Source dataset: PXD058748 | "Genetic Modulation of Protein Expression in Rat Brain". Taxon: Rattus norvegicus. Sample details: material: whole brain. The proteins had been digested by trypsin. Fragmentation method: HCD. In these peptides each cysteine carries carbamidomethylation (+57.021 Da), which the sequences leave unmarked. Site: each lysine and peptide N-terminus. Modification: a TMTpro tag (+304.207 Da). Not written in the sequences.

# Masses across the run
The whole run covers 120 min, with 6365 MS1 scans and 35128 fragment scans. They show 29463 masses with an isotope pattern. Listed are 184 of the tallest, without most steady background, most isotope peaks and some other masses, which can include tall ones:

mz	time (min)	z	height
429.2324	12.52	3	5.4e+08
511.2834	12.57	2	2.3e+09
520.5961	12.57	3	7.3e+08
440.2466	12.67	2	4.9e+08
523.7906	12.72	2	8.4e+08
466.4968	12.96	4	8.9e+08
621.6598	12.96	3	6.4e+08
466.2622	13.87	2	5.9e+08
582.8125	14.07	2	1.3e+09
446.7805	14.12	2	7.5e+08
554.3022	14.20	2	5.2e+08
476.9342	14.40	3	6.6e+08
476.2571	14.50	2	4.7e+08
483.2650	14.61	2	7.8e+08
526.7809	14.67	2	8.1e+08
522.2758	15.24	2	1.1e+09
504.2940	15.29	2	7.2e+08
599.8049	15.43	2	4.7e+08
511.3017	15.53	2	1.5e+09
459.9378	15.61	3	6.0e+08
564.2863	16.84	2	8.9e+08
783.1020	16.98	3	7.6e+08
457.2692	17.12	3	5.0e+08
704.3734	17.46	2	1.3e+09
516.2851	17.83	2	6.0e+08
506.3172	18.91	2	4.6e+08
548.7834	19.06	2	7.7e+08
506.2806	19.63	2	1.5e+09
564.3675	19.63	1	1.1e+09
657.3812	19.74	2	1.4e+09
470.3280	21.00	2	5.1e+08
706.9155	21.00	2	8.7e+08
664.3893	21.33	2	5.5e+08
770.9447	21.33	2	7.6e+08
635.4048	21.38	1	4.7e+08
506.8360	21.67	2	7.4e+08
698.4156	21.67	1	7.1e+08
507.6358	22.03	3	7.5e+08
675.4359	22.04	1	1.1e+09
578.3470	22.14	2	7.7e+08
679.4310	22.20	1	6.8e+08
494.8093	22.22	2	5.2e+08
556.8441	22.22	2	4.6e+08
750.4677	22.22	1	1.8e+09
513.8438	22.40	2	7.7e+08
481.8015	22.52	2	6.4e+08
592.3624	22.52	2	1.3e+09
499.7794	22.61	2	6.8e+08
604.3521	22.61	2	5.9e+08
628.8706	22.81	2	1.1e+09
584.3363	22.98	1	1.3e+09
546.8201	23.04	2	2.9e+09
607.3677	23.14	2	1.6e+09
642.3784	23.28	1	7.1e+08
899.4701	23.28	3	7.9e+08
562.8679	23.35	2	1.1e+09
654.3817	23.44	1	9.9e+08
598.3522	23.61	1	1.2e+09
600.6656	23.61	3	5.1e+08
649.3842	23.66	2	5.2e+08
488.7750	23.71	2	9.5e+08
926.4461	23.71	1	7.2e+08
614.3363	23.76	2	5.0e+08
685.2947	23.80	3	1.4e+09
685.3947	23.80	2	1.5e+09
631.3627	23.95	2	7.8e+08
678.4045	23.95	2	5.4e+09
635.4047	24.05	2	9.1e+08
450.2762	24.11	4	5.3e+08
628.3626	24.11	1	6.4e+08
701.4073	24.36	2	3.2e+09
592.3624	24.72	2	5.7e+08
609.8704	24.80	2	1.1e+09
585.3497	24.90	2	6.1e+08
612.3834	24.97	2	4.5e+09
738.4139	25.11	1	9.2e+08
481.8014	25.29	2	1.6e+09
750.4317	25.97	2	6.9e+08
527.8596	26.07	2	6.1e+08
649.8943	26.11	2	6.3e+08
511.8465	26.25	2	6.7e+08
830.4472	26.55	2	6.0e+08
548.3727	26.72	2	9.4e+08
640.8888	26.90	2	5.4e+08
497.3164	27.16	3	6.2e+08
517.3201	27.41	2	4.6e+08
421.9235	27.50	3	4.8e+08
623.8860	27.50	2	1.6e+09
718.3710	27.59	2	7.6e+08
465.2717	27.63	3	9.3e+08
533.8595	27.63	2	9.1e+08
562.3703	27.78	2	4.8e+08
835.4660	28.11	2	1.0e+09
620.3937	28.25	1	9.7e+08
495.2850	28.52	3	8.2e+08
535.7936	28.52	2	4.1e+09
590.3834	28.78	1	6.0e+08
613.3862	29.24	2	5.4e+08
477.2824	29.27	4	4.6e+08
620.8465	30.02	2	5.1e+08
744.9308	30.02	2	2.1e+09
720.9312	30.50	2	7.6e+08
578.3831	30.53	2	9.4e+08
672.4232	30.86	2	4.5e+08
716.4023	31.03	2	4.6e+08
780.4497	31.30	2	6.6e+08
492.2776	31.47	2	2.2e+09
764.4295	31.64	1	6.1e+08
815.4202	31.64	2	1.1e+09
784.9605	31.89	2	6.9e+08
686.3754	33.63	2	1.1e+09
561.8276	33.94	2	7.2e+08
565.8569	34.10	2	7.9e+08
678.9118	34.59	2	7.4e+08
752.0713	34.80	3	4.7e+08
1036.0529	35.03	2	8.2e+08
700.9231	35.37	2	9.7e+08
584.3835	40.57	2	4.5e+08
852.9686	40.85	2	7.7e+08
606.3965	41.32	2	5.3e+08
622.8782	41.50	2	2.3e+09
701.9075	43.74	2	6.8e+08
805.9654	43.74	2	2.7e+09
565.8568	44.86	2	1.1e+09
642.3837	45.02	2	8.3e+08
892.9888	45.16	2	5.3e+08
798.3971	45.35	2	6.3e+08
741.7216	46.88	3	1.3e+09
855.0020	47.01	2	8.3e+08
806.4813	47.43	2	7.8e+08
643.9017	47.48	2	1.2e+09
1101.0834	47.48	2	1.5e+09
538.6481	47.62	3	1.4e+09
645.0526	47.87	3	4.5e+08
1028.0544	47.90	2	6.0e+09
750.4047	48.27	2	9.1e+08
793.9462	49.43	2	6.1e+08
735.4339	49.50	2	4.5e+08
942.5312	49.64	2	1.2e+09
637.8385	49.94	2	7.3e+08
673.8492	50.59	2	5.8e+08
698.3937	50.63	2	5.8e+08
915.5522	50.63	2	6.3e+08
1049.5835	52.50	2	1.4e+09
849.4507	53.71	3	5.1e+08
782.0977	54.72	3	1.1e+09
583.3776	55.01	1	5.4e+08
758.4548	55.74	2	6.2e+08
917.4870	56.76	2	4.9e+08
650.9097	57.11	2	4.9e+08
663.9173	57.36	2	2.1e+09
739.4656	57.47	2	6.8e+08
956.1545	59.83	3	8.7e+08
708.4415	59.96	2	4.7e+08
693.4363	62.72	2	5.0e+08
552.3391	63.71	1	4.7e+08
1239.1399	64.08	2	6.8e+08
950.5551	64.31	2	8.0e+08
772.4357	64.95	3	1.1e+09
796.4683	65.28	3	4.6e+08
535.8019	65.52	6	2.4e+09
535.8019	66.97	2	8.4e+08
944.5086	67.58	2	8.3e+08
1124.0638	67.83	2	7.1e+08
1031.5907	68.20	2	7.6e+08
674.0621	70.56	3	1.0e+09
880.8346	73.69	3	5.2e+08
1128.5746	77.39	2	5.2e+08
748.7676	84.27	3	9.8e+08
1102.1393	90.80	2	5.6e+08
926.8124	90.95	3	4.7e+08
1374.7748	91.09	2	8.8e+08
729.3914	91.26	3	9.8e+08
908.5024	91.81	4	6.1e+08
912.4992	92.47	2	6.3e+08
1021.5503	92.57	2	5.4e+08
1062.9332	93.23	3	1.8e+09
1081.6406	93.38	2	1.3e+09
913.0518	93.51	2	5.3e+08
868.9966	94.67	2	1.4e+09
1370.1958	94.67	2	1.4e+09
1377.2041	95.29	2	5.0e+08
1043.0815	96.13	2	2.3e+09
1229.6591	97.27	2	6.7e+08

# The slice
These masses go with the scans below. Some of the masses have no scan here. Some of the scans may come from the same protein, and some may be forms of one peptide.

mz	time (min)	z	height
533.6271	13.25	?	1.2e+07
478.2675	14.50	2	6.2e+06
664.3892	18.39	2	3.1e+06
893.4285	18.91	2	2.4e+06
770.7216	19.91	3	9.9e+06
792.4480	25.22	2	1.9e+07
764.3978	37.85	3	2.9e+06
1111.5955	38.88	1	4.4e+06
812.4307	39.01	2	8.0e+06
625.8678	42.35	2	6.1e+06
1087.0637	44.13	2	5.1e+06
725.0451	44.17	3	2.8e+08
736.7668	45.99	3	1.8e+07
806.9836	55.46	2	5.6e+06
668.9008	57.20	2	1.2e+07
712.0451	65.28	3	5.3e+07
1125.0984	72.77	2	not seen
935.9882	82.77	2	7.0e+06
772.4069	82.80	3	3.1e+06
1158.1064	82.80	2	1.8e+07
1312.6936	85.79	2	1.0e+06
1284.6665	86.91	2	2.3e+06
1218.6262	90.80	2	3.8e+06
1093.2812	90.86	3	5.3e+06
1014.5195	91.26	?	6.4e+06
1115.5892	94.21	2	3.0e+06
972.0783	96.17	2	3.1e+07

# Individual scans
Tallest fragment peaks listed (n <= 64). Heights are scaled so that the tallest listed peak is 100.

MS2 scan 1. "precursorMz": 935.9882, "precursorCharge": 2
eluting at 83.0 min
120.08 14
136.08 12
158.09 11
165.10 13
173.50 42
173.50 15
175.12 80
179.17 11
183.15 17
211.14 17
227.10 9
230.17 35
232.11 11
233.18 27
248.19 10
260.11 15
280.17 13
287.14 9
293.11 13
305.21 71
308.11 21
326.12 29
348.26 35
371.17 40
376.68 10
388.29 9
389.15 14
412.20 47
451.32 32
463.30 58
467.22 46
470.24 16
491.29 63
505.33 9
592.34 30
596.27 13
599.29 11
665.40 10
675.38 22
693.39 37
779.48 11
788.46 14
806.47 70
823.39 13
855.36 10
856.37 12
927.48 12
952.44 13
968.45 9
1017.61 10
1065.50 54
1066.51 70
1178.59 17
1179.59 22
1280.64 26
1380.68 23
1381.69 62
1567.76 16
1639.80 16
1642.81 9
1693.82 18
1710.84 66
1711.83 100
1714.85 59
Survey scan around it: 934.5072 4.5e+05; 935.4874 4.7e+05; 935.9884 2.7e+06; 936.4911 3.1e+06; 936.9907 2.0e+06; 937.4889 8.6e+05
Best hit: WTTLPICVEYER, probability 0.99
Fragment assignments:
136.08  immonium Y
158.09  y1-NH3
175.12  y1
287.14  y2-NH3
305.21  intact tag
371.17  int PIC
389.15  int CVE
463.30  a1
467.22  y3
470.24  int PICV
491.29  b1
592.34  b2
596.27  y4
599.29  int PICVE
665.40  a3
675.38  b3-H2O
693.39  b3
788.46  b4-H2O
806.47  b4
855.36  y6
968.45  y7
1065.50  y8
1066.51  y8 isotope
1178.59  y9
1179.59  y9 isotope
1380.68  y11

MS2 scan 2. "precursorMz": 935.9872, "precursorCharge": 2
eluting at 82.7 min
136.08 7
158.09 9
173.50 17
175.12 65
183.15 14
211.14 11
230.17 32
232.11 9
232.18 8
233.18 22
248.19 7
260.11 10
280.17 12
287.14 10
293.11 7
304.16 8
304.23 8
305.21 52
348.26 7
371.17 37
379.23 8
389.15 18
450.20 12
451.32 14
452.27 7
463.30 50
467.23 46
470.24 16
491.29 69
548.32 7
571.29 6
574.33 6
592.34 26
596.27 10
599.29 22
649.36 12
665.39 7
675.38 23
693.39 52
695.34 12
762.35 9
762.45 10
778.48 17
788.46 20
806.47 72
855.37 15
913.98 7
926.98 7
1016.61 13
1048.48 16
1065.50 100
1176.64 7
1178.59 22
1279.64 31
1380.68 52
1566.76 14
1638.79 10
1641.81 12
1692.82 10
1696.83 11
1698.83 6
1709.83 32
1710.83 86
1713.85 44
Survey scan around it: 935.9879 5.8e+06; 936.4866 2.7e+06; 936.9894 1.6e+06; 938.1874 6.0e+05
The same precursor as scan 1 and at about the same time. The peaks in common include that scan's b4, y1, y3, y4, y6, y8, y9 and y11.
Best hit: WTTLPICVEYER, probability 0.99
Fragment assignments:
136.08  immonium Y
158.09  y1-NH3
175.12  y1
183.15  int LP-CO
211.14  int LP
232.11  int CV-CO
260.11  int CV
287.14  y2-NH3
293.11  int EY
304.16  y2
305.21  intact tag
371.17  int PIC
389.15  int CVE
450.20  y3-NH3
463.30  a1
467.23  y3
470.24  int PICV
491.29  b1
574.33  b2-H2O
592.34  b2
596.27  y4
599.29  int PICVE
665.39  a3
675.38  b3-H2O
693.39  b3
695.34  y5
762.35  int PICVEY
778.48  a4
788.46  b4-H2O
806.47  b4
855.37  y6
926.98  parent-H2O++
1016.61  b6
1048.48  y8-NH3
1065.50  y8
1176.64  b7
1178.59  y9
1279.64  y10
1380.68  y11

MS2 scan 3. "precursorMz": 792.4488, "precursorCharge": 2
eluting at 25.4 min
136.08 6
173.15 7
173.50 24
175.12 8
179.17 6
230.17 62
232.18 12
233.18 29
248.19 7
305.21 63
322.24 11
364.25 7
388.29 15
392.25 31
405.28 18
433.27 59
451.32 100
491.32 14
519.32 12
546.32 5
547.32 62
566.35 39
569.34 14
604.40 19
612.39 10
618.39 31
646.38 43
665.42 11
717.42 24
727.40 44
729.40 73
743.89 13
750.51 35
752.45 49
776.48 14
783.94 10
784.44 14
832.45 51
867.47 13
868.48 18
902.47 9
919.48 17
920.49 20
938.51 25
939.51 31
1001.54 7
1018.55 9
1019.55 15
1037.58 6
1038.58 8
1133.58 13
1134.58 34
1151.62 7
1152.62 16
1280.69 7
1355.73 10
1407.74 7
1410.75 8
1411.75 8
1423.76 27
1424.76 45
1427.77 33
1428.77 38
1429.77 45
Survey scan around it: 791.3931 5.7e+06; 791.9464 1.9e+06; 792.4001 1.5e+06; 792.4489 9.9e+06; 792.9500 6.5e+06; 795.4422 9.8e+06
Best hit: QNVADSVDK, probability 0.99
Fragment assignments:
305.21  intact tag
405.28  a1
433.27  b1
451.32  y1
519.32  a2
547.32  b2
566.35  y2
618.39  a3
646.38  b3
665.42  y3
717.42  b4
752.45  y4
783.94  parent-NH3++
784.44  parent-NH3++ isotope
832.45  b5
867.47  y5
919.48  b6
938.51  y6
1018.55  b7
1037.58  y7
1133.58  b8
1151.62  y8

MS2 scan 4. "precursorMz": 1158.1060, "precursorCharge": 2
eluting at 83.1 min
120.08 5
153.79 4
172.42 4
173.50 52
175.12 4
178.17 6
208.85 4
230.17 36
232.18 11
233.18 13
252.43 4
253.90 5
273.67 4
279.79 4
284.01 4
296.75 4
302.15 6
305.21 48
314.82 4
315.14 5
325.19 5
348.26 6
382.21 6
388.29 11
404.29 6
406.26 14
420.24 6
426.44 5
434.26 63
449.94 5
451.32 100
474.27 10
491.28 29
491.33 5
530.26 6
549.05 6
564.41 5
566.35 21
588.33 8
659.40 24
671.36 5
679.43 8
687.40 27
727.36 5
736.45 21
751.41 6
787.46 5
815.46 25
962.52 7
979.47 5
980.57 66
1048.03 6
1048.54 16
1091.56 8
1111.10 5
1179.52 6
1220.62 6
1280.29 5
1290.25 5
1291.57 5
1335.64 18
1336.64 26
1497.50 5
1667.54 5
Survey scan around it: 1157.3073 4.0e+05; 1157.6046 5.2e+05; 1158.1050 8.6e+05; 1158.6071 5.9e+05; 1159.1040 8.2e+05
Best hit: EGPVQFEEDPFGLDK, probability 0.99
Fragment assignments:
120.08  immonium F
302.15  int PFG
305.21  intact tag
325.19  int PVQ
382.21  int GPVQ
406.26  a1
434.26  b1
451.32  y1
491.28  b2
530.26  int PFGLD
566.35  y2
588.33  b3
659.40  a4
679.43  y3
687.40  b4
736.45  y4
787.46  a5
815.46  b5
962.52  b6
980.57  y6
1091.56  b7
1220.62  b8
1335.64  b9
1336.64  b9 isotope

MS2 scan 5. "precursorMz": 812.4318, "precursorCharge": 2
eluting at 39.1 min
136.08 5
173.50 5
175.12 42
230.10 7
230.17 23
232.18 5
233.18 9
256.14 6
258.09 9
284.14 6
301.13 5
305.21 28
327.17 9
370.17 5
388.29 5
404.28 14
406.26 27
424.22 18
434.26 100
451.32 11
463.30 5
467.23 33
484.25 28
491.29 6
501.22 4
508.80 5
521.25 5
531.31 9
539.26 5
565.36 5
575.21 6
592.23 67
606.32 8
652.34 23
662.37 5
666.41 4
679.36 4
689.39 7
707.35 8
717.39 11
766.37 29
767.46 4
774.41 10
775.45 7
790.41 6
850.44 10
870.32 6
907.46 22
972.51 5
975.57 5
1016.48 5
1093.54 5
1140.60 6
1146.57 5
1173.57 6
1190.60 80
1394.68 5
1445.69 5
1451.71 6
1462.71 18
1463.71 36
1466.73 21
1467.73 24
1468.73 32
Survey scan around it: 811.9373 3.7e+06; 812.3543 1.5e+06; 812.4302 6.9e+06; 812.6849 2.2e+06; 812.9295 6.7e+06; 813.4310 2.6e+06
Best hit: EPWGPTPAPPDR, probability 0.90
Fragment assignments:
175.12  y1
256.14  int PW-CO
284.14  int PW
305.21  intact tag
370.17  y3-NH3
406.26  a1
434.26  b1
467.23  y4-NH3
484.25  y4
531.31  b2
539.26  int PWGPT
652.34  y6
689.39  a3
717.39  b3
774.41  b4
850.44  y8
907.46  y9
972.51  b6
1093.54  y10
1140.60  b8
1173.57  y11-NH3
1190.60  y11

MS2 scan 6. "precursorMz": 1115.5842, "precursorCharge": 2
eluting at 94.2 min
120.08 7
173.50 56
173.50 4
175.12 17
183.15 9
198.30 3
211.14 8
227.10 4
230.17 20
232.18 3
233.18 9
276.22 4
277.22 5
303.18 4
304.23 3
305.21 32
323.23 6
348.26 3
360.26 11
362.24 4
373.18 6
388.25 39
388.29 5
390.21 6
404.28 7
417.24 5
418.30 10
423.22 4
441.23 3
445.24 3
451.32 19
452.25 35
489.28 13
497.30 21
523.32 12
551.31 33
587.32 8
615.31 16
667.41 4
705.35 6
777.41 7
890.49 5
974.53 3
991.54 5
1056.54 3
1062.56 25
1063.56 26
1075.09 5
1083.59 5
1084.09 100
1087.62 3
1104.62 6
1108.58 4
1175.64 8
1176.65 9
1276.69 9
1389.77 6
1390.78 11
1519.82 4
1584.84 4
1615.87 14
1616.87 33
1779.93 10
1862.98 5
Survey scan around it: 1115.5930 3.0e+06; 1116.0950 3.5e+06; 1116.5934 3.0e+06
Best hit: M[+15.9949]YPELTLPLFSEVSQR, probability 0.90
Fragment assignments:
120.08  immonium F
175.12  y1
303.18  y2
305.21  intact tag
373.18  y3-NH3
390.21  y3
441.23  int PELT
445.24  int PLFS
452.25  b1
489.28  y4
551.31  b2-CH4SO
587.32  a2
615.31  b2
705.35  y6
777.41  b4-CH4SO
890.49  b5-CH4SO
991.54  b6-CH4SO
1062.56  y9
1063.56  y9 isotope
1083.59  parent-CH4SO++
1104.62  b7-CH4SO
1175.64  y10
1176.65  y10 isotope
1276.69  y11
1389.77  y12
1615.87  y14

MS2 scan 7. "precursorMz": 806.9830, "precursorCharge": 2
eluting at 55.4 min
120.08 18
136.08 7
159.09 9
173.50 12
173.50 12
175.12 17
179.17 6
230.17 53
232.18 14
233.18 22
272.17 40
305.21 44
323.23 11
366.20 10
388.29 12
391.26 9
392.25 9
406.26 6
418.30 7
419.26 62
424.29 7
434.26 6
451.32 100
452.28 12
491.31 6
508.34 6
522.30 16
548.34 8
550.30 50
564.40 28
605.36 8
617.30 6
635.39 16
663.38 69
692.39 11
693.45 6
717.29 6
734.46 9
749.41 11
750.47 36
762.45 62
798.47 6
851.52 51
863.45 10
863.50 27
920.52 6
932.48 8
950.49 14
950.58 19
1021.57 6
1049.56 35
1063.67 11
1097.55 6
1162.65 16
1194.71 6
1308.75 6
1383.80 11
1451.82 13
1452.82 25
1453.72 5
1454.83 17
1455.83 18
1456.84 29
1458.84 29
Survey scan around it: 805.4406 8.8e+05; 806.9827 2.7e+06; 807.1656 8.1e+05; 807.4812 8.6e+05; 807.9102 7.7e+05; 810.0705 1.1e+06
Best hit: NMLVTGEIK, probability 0.99
Fragment assignments:
305.21  intact tag
391.26  a1
419.26  b1
451.32  y1
522.30  a2
550.30  b2
564.40  y2
635.39  a3
663.38  b3
693.45  y3
734.46  a4
750.47  y4
762.45  b4
798.47  parent-NH3++
851.52  y5
863.50  b5
920.52  b6
950.58  y6
1021.57  a7
1049.56  b7
1063.67  y7
1162.65  b8
1194.71  y8

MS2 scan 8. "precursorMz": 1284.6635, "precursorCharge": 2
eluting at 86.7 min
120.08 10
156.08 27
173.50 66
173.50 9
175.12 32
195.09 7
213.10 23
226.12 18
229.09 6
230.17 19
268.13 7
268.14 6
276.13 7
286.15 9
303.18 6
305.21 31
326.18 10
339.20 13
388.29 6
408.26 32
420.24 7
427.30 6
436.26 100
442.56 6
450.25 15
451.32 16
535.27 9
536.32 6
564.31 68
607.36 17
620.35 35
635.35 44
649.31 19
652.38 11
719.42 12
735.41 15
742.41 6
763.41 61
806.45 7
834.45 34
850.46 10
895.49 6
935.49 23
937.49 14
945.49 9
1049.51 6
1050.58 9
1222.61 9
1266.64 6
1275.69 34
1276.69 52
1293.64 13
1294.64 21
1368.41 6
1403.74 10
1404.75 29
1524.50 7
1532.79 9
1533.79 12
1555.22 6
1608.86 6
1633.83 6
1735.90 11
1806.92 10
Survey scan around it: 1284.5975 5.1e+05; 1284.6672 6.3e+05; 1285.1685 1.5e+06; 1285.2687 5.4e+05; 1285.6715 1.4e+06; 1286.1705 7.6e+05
Best hit: MQAQATTEGAPQLSMVGLFQR, probability 0.99
Fragment assignments:
120.08  immonium F
175.12  y1
226.12  int PQ
276.13  int FQ
286.15  y2-NH3
303.18  y2
305.21  intact tag
339.20  int PQL
408.26  a1
436.26  b1
450.25  y3
536.32  a2
564.31  b2
607.36  a3
620.35  y5
635.35  b3
719.42  y6
735.41  a4
763.41  b4
806.45  a5
834.45  b5
850.46  y7
935.49  b6
937.49  y8
1050.58  y9
1222.61  b9
1275.69  y11
1276.69  y11 isotope
1293.64  b10
1294.64  b10 isotope
1403.74  y13
1532.79  y14
1533.79  y14 isotope
1633.83  y15

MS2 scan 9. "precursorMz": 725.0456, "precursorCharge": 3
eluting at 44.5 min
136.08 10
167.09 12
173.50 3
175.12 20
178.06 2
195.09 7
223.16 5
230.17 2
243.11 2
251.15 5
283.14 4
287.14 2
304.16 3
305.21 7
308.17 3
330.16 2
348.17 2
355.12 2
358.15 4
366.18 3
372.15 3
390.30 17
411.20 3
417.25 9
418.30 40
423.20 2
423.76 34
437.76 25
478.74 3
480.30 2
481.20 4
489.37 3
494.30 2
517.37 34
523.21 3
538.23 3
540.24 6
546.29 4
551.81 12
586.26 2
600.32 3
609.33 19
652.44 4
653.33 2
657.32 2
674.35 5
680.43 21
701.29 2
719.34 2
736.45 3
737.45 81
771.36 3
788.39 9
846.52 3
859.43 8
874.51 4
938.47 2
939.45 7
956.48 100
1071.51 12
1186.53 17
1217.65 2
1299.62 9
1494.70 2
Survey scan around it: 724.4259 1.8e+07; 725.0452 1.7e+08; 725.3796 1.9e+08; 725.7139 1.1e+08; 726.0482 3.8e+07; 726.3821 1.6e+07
Best hit: IVYGHLDDPANQEIER, probability 0.99
Fragment assignments:
136.08  immonium Y
167.09  int GH-CO
175.12  y1
195.09  int GH
223.16  int HL-CO
243.11  int NQ
251.15  int HL
283.14  int PAN
287.14  y2-NH3
304.16  y2
305.21  intact tag
308.17  int GHL
358.15  int YGH
366.18  int HLD
372.15  int NQE
390.30  a1
411.20  int PANQ
417.25  y3
418.30  b1
423.20  int GHLD
437.76  b5++
478.74  y8++
481.20  int HLDD
489.37  a2
494.30  b6++
517.37  b2
540.24  int PANQE
546.29  y4
551.81  b7++
600.32  b8-H2O++
609.33  b8++
652.44  a3
653.33  int PANQEI
657.32  y5-NH3
674.35  y5
680.43  b3
737.45  b4
771.36  y6-NH3
788.39  y6
846.52  a5
859.43  y7
874.51  b5
938.47  y8-H2O
939.45  y8-NH3
956.48  y8
1071.51  y9
1186.53  y10
1217.65  b8
1299.62  y11

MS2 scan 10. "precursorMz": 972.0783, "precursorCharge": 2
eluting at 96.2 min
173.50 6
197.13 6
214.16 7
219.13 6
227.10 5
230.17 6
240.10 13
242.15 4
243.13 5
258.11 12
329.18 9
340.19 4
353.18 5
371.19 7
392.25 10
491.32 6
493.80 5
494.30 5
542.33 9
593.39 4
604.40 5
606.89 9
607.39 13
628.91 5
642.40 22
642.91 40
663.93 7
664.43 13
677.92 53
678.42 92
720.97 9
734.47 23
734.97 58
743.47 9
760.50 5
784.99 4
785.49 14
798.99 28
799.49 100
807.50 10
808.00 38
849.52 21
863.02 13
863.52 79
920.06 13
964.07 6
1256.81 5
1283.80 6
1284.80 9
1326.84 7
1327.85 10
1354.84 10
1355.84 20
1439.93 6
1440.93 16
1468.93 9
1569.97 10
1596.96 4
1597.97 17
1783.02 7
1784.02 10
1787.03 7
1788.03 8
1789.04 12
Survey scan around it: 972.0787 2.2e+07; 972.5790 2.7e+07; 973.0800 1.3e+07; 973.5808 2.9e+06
Best hit: SVLRPELLAAIEQLS, probability 0.99
Fragment assignments:
219.13  y2
329.18  y3-H2O
340.19  int PEL
353.18  int IEQ-H2O
371.19  int IEQ
392.25  b1
491.32  b2
604.40  b3
606.89  b8++
607.39  b8++ isotope
642.40  b9++
677.92  b10++
734.47  b11++
743.47  b4-NH3
760.50  b4
798.99  b12++
863.02  b13++
1283.80  b9
1326.84  a10
1327.85  a10 isotope
1354.84  b10
1596.96  b12

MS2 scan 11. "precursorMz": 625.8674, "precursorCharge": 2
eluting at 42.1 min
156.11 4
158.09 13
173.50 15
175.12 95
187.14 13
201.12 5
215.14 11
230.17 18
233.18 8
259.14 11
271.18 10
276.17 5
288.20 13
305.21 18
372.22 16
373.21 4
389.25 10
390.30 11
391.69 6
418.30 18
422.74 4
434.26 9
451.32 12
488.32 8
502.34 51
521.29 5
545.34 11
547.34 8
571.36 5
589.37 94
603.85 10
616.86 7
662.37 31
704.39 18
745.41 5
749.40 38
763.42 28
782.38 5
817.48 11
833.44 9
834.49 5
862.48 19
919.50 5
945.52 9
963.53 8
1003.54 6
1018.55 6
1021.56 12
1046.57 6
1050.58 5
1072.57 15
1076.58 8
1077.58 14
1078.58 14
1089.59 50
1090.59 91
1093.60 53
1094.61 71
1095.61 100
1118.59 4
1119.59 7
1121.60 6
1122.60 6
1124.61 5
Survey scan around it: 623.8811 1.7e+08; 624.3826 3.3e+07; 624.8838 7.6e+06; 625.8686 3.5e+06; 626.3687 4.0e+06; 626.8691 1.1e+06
Best hit: ELDSTILR, probability 0.70; ELDSITLR, probability 0.15; another sequence or form, probability 0.15
Two adjacent residues could be the other way round.
Fragment assignments for the leading candidate:
158.09  y1-NH3
175.12  y1
271.18  y2-NH3
288.20  y2
305.21  intact tag
434.26  b1
502.34  y4
547.34  b2
571.36  y5-H2O
589.37  y5
616.86  parent-H2O++
662.37  b3
704.39  y6
749.40  b4
817.48  y7
945.52  b6-H2O
963.53  b6

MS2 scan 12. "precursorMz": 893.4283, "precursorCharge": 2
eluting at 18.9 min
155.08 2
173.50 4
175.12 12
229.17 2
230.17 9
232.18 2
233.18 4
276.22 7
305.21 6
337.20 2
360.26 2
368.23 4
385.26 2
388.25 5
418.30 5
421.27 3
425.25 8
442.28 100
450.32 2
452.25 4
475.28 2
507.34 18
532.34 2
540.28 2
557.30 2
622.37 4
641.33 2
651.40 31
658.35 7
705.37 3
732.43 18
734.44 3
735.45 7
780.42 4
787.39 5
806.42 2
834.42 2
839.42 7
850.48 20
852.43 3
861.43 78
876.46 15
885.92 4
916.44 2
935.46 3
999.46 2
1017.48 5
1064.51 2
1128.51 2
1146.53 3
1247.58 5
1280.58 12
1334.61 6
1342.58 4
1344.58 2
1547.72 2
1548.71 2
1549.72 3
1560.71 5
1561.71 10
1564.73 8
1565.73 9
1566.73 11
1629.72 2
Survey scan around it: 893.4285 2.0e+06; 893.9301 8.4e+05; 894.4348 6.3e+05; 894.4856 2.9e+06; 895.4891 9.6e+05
Best hit: M[+15.9949]STETEETDGPLR, probability 0.99
Fragment assignments:
175.12  y1
305.21  intact tag
368.23  y3-NH3
385.26  y3
425.25  y4-NH3
442.28  y4
452.25  b1
475.28  b2-CH4SO
540.28  y5-NH3
557.30  y5
641.33  y6-NH3
658.35  y6
705.37  b4-CH4SO
787.39  y7
806.42  b5-CH4SO
861.43  parent-CH4SO++
916.44  y8
935.46  b6-CH4SO
999.46  b6
1017.48  y9
1064.51  b7-CH4SO
1128.51  b7
1146.53  y10
1247.58  y11
1280.58  b9-CH4SO
1334.61  y12
1344.58  b9

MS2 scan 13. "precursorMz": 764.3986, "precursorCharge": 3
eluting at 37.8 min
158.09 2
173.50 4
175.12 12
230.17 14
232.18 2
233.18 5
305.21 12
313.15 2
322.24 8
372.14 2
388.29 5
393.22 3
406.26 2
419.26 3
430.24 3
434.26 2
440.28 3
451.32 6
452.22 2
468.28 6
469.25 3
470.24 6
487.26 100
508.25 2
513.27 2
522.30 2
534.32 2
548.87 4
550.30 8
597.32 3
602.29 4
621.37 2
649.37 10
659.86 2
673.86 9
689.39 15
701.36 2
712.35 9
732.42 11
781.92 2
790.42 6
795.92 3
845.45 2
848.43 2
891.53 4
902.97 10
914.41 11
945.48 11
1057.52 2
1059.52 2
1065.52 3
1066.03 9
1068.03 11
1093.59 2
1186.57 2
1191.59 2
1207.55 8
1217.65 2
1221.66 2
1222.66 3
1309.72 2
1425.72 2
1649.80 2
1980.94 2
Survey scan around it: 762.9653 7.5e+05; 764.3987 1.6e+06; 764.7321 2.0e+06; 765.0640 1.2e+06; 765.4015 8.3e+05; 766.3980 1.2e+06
Best hit: YEDSDKPFVDGPASR, probability 0.99
Fragment assignments:
158.09  y1-NH3
175.12  y1
305.21  intact tag
313.15  int GPAS
430.24  y4
440.28  a1
468.28  b1
469.25  y5-H2O
470.24  y5-NH3
487.26  y5
597.32  b2
602.29  y6
673.86  b6++
689.39  y10++
701.36  y7
712.35  b3
732.42  int SDKP
790.42  y12++
795.92  b8++
845.45  b9++
848.43  y8
902.97  b10++
914.41  b5
945.48  y9

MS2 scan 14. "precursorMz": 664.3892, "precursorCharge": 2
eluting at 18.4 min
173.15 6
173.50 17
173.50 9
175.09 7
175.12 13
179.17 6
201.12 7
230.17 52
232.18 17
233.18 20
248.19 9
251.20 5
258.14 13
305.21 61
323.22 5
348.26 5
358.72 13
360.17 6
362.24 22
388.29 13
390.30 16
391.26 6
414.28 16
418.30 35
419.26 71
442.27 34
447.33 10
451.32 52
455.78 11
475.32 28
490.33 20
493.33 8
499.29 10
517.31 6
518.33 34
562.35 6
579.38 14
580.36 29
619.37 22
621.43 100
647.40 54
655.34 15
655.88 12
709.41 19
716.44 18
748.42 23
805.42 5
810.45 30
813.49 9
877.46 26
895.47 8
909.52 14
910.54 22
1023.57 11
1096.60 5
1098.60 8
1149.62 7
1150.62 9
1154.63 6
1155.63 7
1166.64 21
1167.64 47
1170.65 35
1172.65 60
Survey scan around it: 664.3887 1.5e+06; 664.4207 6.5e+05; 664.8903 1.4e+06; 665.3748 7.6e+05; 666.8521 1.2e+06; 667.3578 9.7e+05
Best hit: GLSGEEK, probability 0.70; another sequence or form, probability 0.30
Fragment assignments:
305.21  intact tag
362.24  b1
447.33  a2
451.32  y1
475.32  b2
562.35  b3
580.36  y2
619.37  b4
655.88  parent-NH3++
709.41  y3
748.42  b5
877.46  b6

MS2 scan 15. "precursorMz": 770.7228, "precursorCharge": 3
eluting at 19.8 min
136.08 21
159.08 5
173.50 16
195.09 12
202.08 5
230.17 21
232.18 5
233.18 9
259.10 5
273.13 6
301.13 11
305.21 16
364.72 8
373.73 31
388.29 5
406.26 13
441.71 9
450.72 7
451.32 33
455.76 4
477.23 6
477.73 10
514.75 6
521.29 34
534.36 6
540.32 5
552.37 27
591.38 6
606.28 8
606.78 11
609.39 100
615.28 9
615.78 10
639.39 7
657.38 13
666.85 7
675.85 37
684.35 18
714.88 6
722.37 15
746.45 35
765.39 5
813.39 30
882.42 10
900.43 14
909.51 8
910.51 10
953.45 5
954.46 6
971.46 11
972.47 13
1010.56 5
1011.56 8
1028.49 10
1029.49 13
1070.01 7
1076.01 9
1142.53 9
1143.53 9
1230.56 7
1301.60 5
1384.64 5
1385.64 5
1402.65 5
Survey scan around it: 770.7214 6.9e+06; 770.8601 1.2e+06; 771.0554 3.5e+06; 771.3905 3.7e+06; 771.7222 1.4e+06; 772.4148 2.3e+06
Best hit: TDYESAGNSATYHGTK, probability 0.99
Fragment assignments:
136.08  immonium Y
159.08  int SA
195.09  int HG
202.08  int NS
259.10  int GNS
273.13  int YH-CO
301.13  int YH
305.21  intact tag
364.72  y4-H2O++
373.73  y4++
406.26  b1
451.32  y1
521.29  b2
534.36  y2-H2O
552.37  y2
591.38  y3-H2O
609.39  y3
684.35  b3
746.45  y4
813.39  b4
882.42  b5-H2O
900.43  b5
909.51  y5
953.45  b6-H2O
954.46  b6-H2O isotope
971.46  b6
972.47  b6 isotope
1010.56  y6
1028.49  b7
1029.49  b7 isotope
1142.53  b8
1143.53  b8 isotope

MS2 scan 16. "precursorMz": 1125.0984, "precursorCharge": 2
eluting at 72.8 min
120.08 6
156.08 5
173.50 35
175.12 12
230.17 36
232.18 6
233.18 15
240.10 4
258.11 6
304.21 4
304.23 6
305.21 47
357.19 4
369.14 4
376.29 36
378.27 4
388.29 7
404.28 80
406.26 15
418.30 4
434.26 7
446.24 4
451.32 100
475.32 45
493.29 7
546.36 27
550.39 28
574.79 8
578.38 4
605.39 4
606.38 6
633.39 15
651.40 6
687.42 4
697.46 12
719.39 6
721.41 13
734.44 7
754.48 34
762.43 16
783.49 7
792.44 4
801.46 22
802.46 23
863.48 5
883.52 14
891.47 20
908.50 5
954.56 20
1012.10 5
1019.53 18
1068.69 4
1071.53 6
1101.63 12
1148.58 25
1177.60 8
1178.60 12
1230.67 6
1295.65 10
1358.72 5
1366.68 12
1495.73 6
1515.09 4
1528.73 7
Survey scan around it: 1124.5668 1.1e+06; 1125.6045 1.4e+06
Best hit: VAASEEQEFAEGFVK, probability 0.99
Fragment assignments:
120.08  immonium F
240.10  int EQ-H2O
258.11  int EQ
305.21  intact tag
376.29  a1
404.28  b1
451.32  y1
475.32  b2
546.36  b3
550.39  y2
605.39  a4
633.39  b4
697.46  y3
734.44  a5
754.48  y4
762.43  b5
863.48  a6
883.52  y5
891.47  b6
954.56  y6
1019.53  b7
1101.63  y7
1148.58  b8
1230.67  y8
1295.65  b9
1358.72  y9
1366.68  b10
1495.73  b11
Likely also present: TSIDAYDNFDNISLAQR [z=2] - y1 175.12, b2 493.29, b3 606.38, y6 687.42, b4 721.41, b5 792.44, y7 801.46, y10 1177.60

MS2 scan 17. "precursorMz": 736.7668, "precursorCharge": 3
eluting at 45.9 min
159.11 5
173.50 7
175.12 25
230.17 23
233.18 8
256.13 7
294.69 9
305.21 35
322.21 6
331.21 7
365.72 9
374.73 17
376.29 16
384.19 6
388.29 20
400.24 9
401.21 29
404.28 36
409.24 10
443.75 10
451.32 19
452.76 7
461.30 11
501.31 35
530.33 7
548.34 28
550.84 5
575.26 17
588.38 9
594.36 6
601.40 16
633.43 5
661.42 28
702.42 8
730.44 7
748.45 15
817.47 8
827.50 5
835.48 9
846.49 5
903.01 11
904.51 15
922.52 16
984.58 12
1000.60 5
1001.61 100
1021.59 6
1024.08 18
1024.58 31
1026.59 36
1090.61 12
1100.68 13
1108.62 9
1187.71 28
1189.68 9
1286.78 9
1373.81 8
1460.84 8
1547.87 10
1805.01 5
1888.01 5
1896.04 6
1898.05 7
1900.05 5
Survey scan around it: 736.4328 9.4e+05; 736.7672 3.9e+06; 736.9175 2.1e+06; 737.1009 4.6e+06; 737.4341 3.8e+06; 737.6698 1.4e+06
Best hit: VGSLSSSVSVPAKPER, probability 0.99
Fragment assignments:
175.12  y1
305.21  intact tag
376.29  a1
384.19  y3-NH3
401.21  y3
404.28  b1
461.30  b2
501.31  y6++
530.33  b3-H2O
548.34  b3
550.84  y7++
594.36  y8++
601.40  int PAK
633.43  a4
661.42  b4
730.44  b5-H2O
748.45  b5
817.47  b6-H2O
827.50  int PAKPE
835.48  b6
903.01  y15++
904.51  b7-H2O
922.52  b7
984.58  y6-NH3
1001.61  y6
1021.59  b8
1090.61  b9-H2O
1100.68  y7
1108.62  b9
1187.71  y8
1189.68  b10-H2O
1286.78  y9
1373.81  y10
1460.84  y11
1547.87  y12
1805.01  y15

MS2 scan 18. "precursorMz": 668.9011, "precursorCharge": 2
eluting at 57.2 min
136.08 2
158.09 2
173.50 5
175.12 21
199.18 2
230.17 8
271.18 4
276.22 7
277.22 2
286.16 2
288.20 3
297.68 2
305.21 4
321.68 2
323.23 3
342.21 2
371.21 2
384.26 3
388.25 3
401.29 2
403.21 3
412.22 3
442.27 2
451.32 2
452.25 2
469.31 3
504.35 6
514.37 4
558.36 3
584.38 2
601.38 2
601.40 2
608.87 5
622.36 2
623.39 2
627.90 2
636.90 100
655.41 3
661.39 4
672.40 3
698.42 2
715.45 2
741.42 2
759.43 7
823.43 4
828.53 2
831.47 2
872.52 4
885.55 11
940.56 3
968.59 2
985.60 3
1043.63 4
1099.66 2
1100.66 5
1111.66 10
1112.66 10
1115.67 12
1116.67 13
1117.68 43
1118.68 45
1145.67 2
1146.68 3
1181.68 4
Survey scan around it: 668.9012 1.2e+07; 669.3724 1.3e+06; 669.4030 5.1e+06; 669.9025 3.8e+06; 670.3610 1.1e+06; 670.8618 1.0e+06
Best hit: M[+15.9949]GINSILLR, probability 0.99
Fragment assignments:
158.09  y1-NH3
175.12  y1
271.18  y2-NH3
288.20  y2
305.21  intact tag
384.26  y3-NH3
401.29  y3
452.25  b1
514.37  y4
558.36  b3-CH4SO
584.38  y5-NH3
601.40  y5
622.36  b3
636.90  parent-CH4SO++
672.40  b4-CH4SO
698.42  y6-NH3
715.45  y6
759.43  b5-CH4SO
823.43  b5
828.53  y7
872.52  b6-CH4SO
885.55  y8
985.60  b7-CH4SO

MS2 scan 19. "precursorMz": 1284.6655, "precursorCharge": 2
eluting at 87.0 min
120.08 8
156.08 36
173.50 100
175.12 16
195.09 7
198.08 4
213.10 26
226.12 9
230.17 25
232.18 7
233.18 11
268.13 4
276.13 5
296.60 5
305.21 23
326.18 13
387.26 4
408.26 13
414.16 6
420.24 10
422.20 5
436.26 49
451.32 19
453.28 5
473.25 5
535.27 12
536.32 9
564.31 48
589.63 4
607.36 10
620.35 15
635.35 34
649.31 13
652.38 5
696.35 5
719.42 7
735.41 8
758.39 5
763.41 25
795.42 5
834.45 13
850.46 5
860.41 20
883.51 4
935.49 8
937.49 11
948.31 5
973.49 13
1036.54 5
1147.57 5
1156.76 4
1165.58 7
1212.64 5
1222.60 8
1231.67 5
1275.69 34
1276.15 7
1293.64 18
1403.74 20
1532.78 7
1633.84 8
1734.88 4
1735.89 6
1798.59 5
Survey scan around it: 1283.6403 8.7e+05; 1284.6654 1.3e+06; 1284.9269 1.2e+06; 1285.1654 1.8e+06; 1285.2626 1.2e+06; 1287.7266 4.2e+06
The same precursor as scan 8 and at about the same time. Shared peaks include that scan's y5, y6, y7, y8, y11, y13, y14 and y15.
Best hit: MQAQATTEGAPQLSMVGLFQR, probability 0.99
Fragment assignments:
120.08  immonium F
175.12  y1
226.12  int PQ
276.13  int FQ
305.21  intact tag
408.26  a1
436.26  b1
536.32  a2
564.31  b2
607.36  a3
620.35  y5
635.35  b3
719.42  y6
735.41  a4
758.39  y14-NH3++
763.41  b4
834.45  b5
850.46  y7
935.49  b6
937.49  y8
1036.54  b7
1147.57  b8-H2O
1165.58  b8
1222.60  b9
1275.69  y11
1276.15  parent-NH3++
1293.64  b10
1403.74  y13
1532.78  y14
1633.84  y15
1734.88  y16
1735.89  y16 isotope

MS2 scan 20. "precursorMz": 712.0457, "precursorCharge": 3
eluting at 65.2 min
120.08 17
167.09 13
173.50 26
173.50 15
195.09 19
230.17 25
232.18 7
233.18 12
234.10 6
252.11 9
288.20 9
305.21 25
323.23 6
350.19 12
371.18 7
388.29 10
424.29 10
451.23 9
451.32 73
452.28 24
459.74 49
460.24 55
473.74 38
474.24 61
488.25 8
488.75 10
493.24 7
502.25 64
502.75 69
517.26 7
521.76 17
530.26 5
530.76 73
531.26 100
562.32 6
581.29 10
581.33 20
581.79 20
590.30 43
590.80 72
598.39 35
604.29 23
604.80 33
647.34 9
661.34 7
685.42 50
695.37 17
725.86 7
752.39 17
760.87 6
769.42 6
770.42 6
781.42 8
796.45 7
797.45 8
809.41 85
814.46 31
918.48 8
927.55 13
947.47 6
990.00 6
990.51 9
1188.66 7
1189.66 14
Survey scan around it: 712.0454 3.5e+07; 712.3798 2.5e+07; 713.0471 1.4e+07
Best hit: FENGGHGGFLESFK, probability 0.99
Fragment assignments:
120.08  immonium F
167.09  int GH-CO
195.09  int GH
252.11  int GGH
305.21  intact tag
424.29  a1
451.32  y1
452.28  b1
473.74  b6++
493.24  b7-H2O++
502.25  b7++
502.75  b7++ isotope
521.76  b8-H2O++
530.76  b8++
581.33  b2
598.39  y2
604.29  b9++
604.80  b9++ isotope
685.42  y3
695.37  b3
752.39  b4
781.42  a5
796.45  y4-H2O
809.41  b5
814.46  y4
927.55  y5
1188.66  y8

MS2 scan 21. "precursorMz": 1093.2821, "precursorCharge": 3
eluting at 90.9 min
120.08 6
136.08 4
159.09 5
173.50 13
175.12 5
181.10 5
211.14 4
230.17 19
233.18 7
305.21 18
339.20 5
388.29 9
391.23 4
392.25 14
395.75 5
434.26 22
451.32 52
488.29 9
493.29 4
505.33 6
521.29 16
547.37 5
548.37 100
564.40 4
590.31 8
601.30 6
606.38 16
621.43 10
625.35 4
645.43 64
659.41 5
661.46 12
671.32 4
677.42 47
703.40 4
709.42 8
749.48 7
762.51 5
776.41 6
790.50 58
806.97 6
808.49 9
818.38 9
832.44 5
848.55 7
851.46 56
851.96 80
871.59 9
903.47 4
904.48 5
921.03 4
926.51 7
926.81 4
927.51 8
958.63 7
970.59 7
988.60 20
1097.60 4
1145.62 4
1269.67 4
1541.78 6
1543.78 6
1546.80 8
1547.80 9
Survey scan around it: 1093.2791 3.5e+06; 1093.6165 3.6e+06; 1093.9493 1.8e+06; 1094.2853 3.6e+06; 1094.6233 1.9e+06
Best hit: SLTALPTPPPPVHLDYNSDSPLLPK, probability 0.99
Fragment assignments:
136.08  immonium Y
211.14  int LP
305.21  intact tag
391.23  int PPPV
392.25  b1
451.32  y1
488.29  int PPPPV
505.33  b2
548.37  y2
606.38  b3
625.35  int PPPPVH
659.41  b4-H2O
661.46  y3
677.42  b4
762.51  a5
790.50  b5
806.97  b13++
871.59  y5
921.03  b15++
958.63  y6
970.59  b7-H2O
988.60  b7
1145.62  y18++

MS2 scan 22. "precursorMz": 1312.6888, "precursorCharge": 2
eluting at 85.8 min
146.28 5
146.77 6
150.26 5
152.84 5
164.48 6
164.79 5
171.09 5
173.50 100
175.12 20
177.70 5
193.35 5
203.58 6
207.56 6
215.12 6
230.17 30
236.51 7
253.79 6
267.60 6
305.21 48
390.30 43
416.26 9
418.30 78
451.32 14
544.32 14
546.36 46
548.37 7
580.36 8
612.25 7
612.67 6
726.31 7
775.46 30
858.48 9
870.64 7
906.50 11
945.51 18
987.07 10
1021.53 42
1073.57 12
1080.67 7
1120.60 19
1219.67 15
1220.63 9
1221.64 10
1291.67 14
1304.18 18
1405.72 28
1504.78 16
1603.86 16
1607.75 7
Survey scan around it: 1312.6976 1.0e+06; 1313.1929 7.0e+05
Best hit: IQTQMDVVNAFQSGGSIQGALR, probability 0.99
Fragment assignments:
175.12  y1
305.21  intact tag
390.30  a1
416.26  y4
418.30  b1
544.32  y5
546.36  b2
775.46  b4
858.48  y9
906.50  b5
945.51  y10
1021.53  b6
1073.57  y11
1120.60  b7
1219.67  b8
1220.63  y12
1221.64  y12 isotope
1291.67  y13
1304.18  parent-NH3++
1405.72  y14
1504.78  y15
1603.86  y16

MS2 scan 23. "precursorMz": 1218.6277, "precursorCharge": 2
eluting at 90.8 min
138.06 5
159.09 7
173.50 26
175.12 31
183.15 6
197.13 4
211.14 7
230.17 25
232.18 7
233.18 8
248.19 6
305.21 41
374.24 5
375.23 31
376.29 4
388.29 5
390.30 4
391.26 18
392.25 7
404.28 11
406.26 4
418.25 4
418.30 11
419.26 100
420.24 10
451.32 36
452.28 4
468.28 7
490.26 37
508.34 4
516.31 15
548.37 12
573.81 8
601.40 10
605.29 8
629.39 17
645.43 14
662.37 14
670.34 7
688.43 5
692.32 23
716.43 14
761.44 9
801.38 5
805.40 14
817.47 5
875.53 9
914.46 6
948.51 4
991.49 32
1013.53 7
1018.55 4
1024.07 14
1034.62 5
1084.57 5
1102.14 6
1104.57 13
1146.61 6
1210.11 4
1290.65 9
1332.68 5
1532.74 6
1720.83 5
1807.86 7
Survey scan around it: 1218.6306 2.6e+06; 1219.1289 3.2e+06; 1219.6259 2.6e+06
Best hit: NPLSTSNQWLWISDDTVR, probability 0.99
Fragment assignments:
159.09  immonium W
175.12  y1
183.15  int PL-CO
211.14  int PL
305.21  intact tag
375.23  y3
391.26  a1
419.26  b1
490.26  y4
516.31  b2
601.40  a3
605.29  y5
629.39  b3
688.43  a4
692.32  y6
716.43  b4
805.40  y7
817.47  b5
991.49  y8
1018.55  b7
1104.57  y9
1146.61  b8
1210.11  parent-NH3++
1290.65  y10
1332.68  b9
1532.74  y12
1720.83  y14
1807.86  y15

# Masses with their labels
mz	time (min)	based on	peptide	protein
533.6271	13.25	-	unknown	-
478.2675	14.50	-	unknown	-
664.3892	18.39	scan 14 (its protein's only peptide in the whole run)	GLSGEEK (uncertain)	Mnd1, if the peptide is right (rests on one peptide)
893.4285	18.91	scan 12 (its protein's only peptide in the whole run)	M[+15.9949]STETEETDGPLR	Usp15 (rests on one peptide)
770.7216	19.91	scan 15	TDYESAGNSATYHGTK	Ctnnd2
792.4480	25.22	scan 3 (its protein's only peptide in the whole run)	QNVADSVDK	Prex1 (rests on one peptide)
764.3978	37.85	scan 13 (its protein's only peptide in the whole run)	YEDSDKPFVDGPASR	Pcf11 (rests on one peptide)
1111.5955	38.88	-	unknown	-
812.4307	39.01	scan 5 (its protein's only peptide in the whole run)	EPWGPTPAPPDR	Dennd1a (rests on one peptide)
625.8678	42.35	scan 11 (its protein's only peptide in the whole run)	ELDSTILR (uncertain)	Cd82, if the peptide is right (rests on one peptide)
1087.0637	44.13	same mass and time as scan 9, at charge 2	IVYGHLDDPANQEIER	Aco2
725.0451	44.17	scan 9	IVYGHLDDPANQEIER	Aco2
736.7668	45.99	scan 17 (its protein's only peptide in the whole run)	VGSLSSSVSVPAKPER	Zc3h14 (rests on one peptide)
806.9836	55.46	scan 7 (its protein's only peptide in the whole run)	NMLVTGEIK	Il1rapl1 (rests on one peptide)
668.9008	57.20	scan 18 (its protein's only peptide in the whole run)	M[+15.9949]GINSILLR	Tmem35a (rests on one peptide)
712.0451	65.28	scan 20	FENGGHGGFLESFK	Rap1gap2
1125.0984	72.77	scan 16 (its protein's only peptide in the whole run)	VAASEEQEFAEGFVK	Jund (rests on one peptide)
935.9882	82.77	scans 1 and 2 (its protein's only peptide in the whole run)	WTTLPICVEYER	Cfh (rests on one peptide)
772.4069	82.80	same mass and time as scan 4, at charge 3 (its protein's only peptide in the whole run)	EGPVQFEEDPFGLDK	Snw1 (rests on one peptide)
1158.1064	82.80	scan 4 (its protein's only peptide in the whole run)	EGPVQFEEDPFGLDK	Snw1 (rests on one peptide)
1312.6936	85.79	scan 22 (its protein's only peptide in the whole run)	IQTQMDVVNAFQSGGSIQGALR	Atp2b1 (or a close relative) (rests on one peptide)
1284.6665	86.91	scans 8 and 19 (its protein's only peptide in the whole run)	MQAQATTEGAPQLSMVGLFQR	Slc25a24 (rests on one peptide)
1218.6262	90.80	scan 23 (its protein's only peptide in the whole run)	NPLSTSNQWLWISDDTVR	Usp30 (rests on one peptide)
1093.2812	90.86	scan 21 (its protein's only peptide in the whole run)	SLTALPTPPPPVHLDYNSDSPLLPK	Pex12 (rests on one peptide)
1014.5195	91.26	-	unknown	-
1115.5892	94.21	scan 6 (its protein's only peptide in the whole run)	M[+15.9949]YPELTLPLFSEVSQR	Fry (rests on one peptide)
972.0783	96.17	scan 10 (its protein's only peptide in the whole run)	SVLRPELLAAIEQLS	Ubxn6 (rests on one peptide)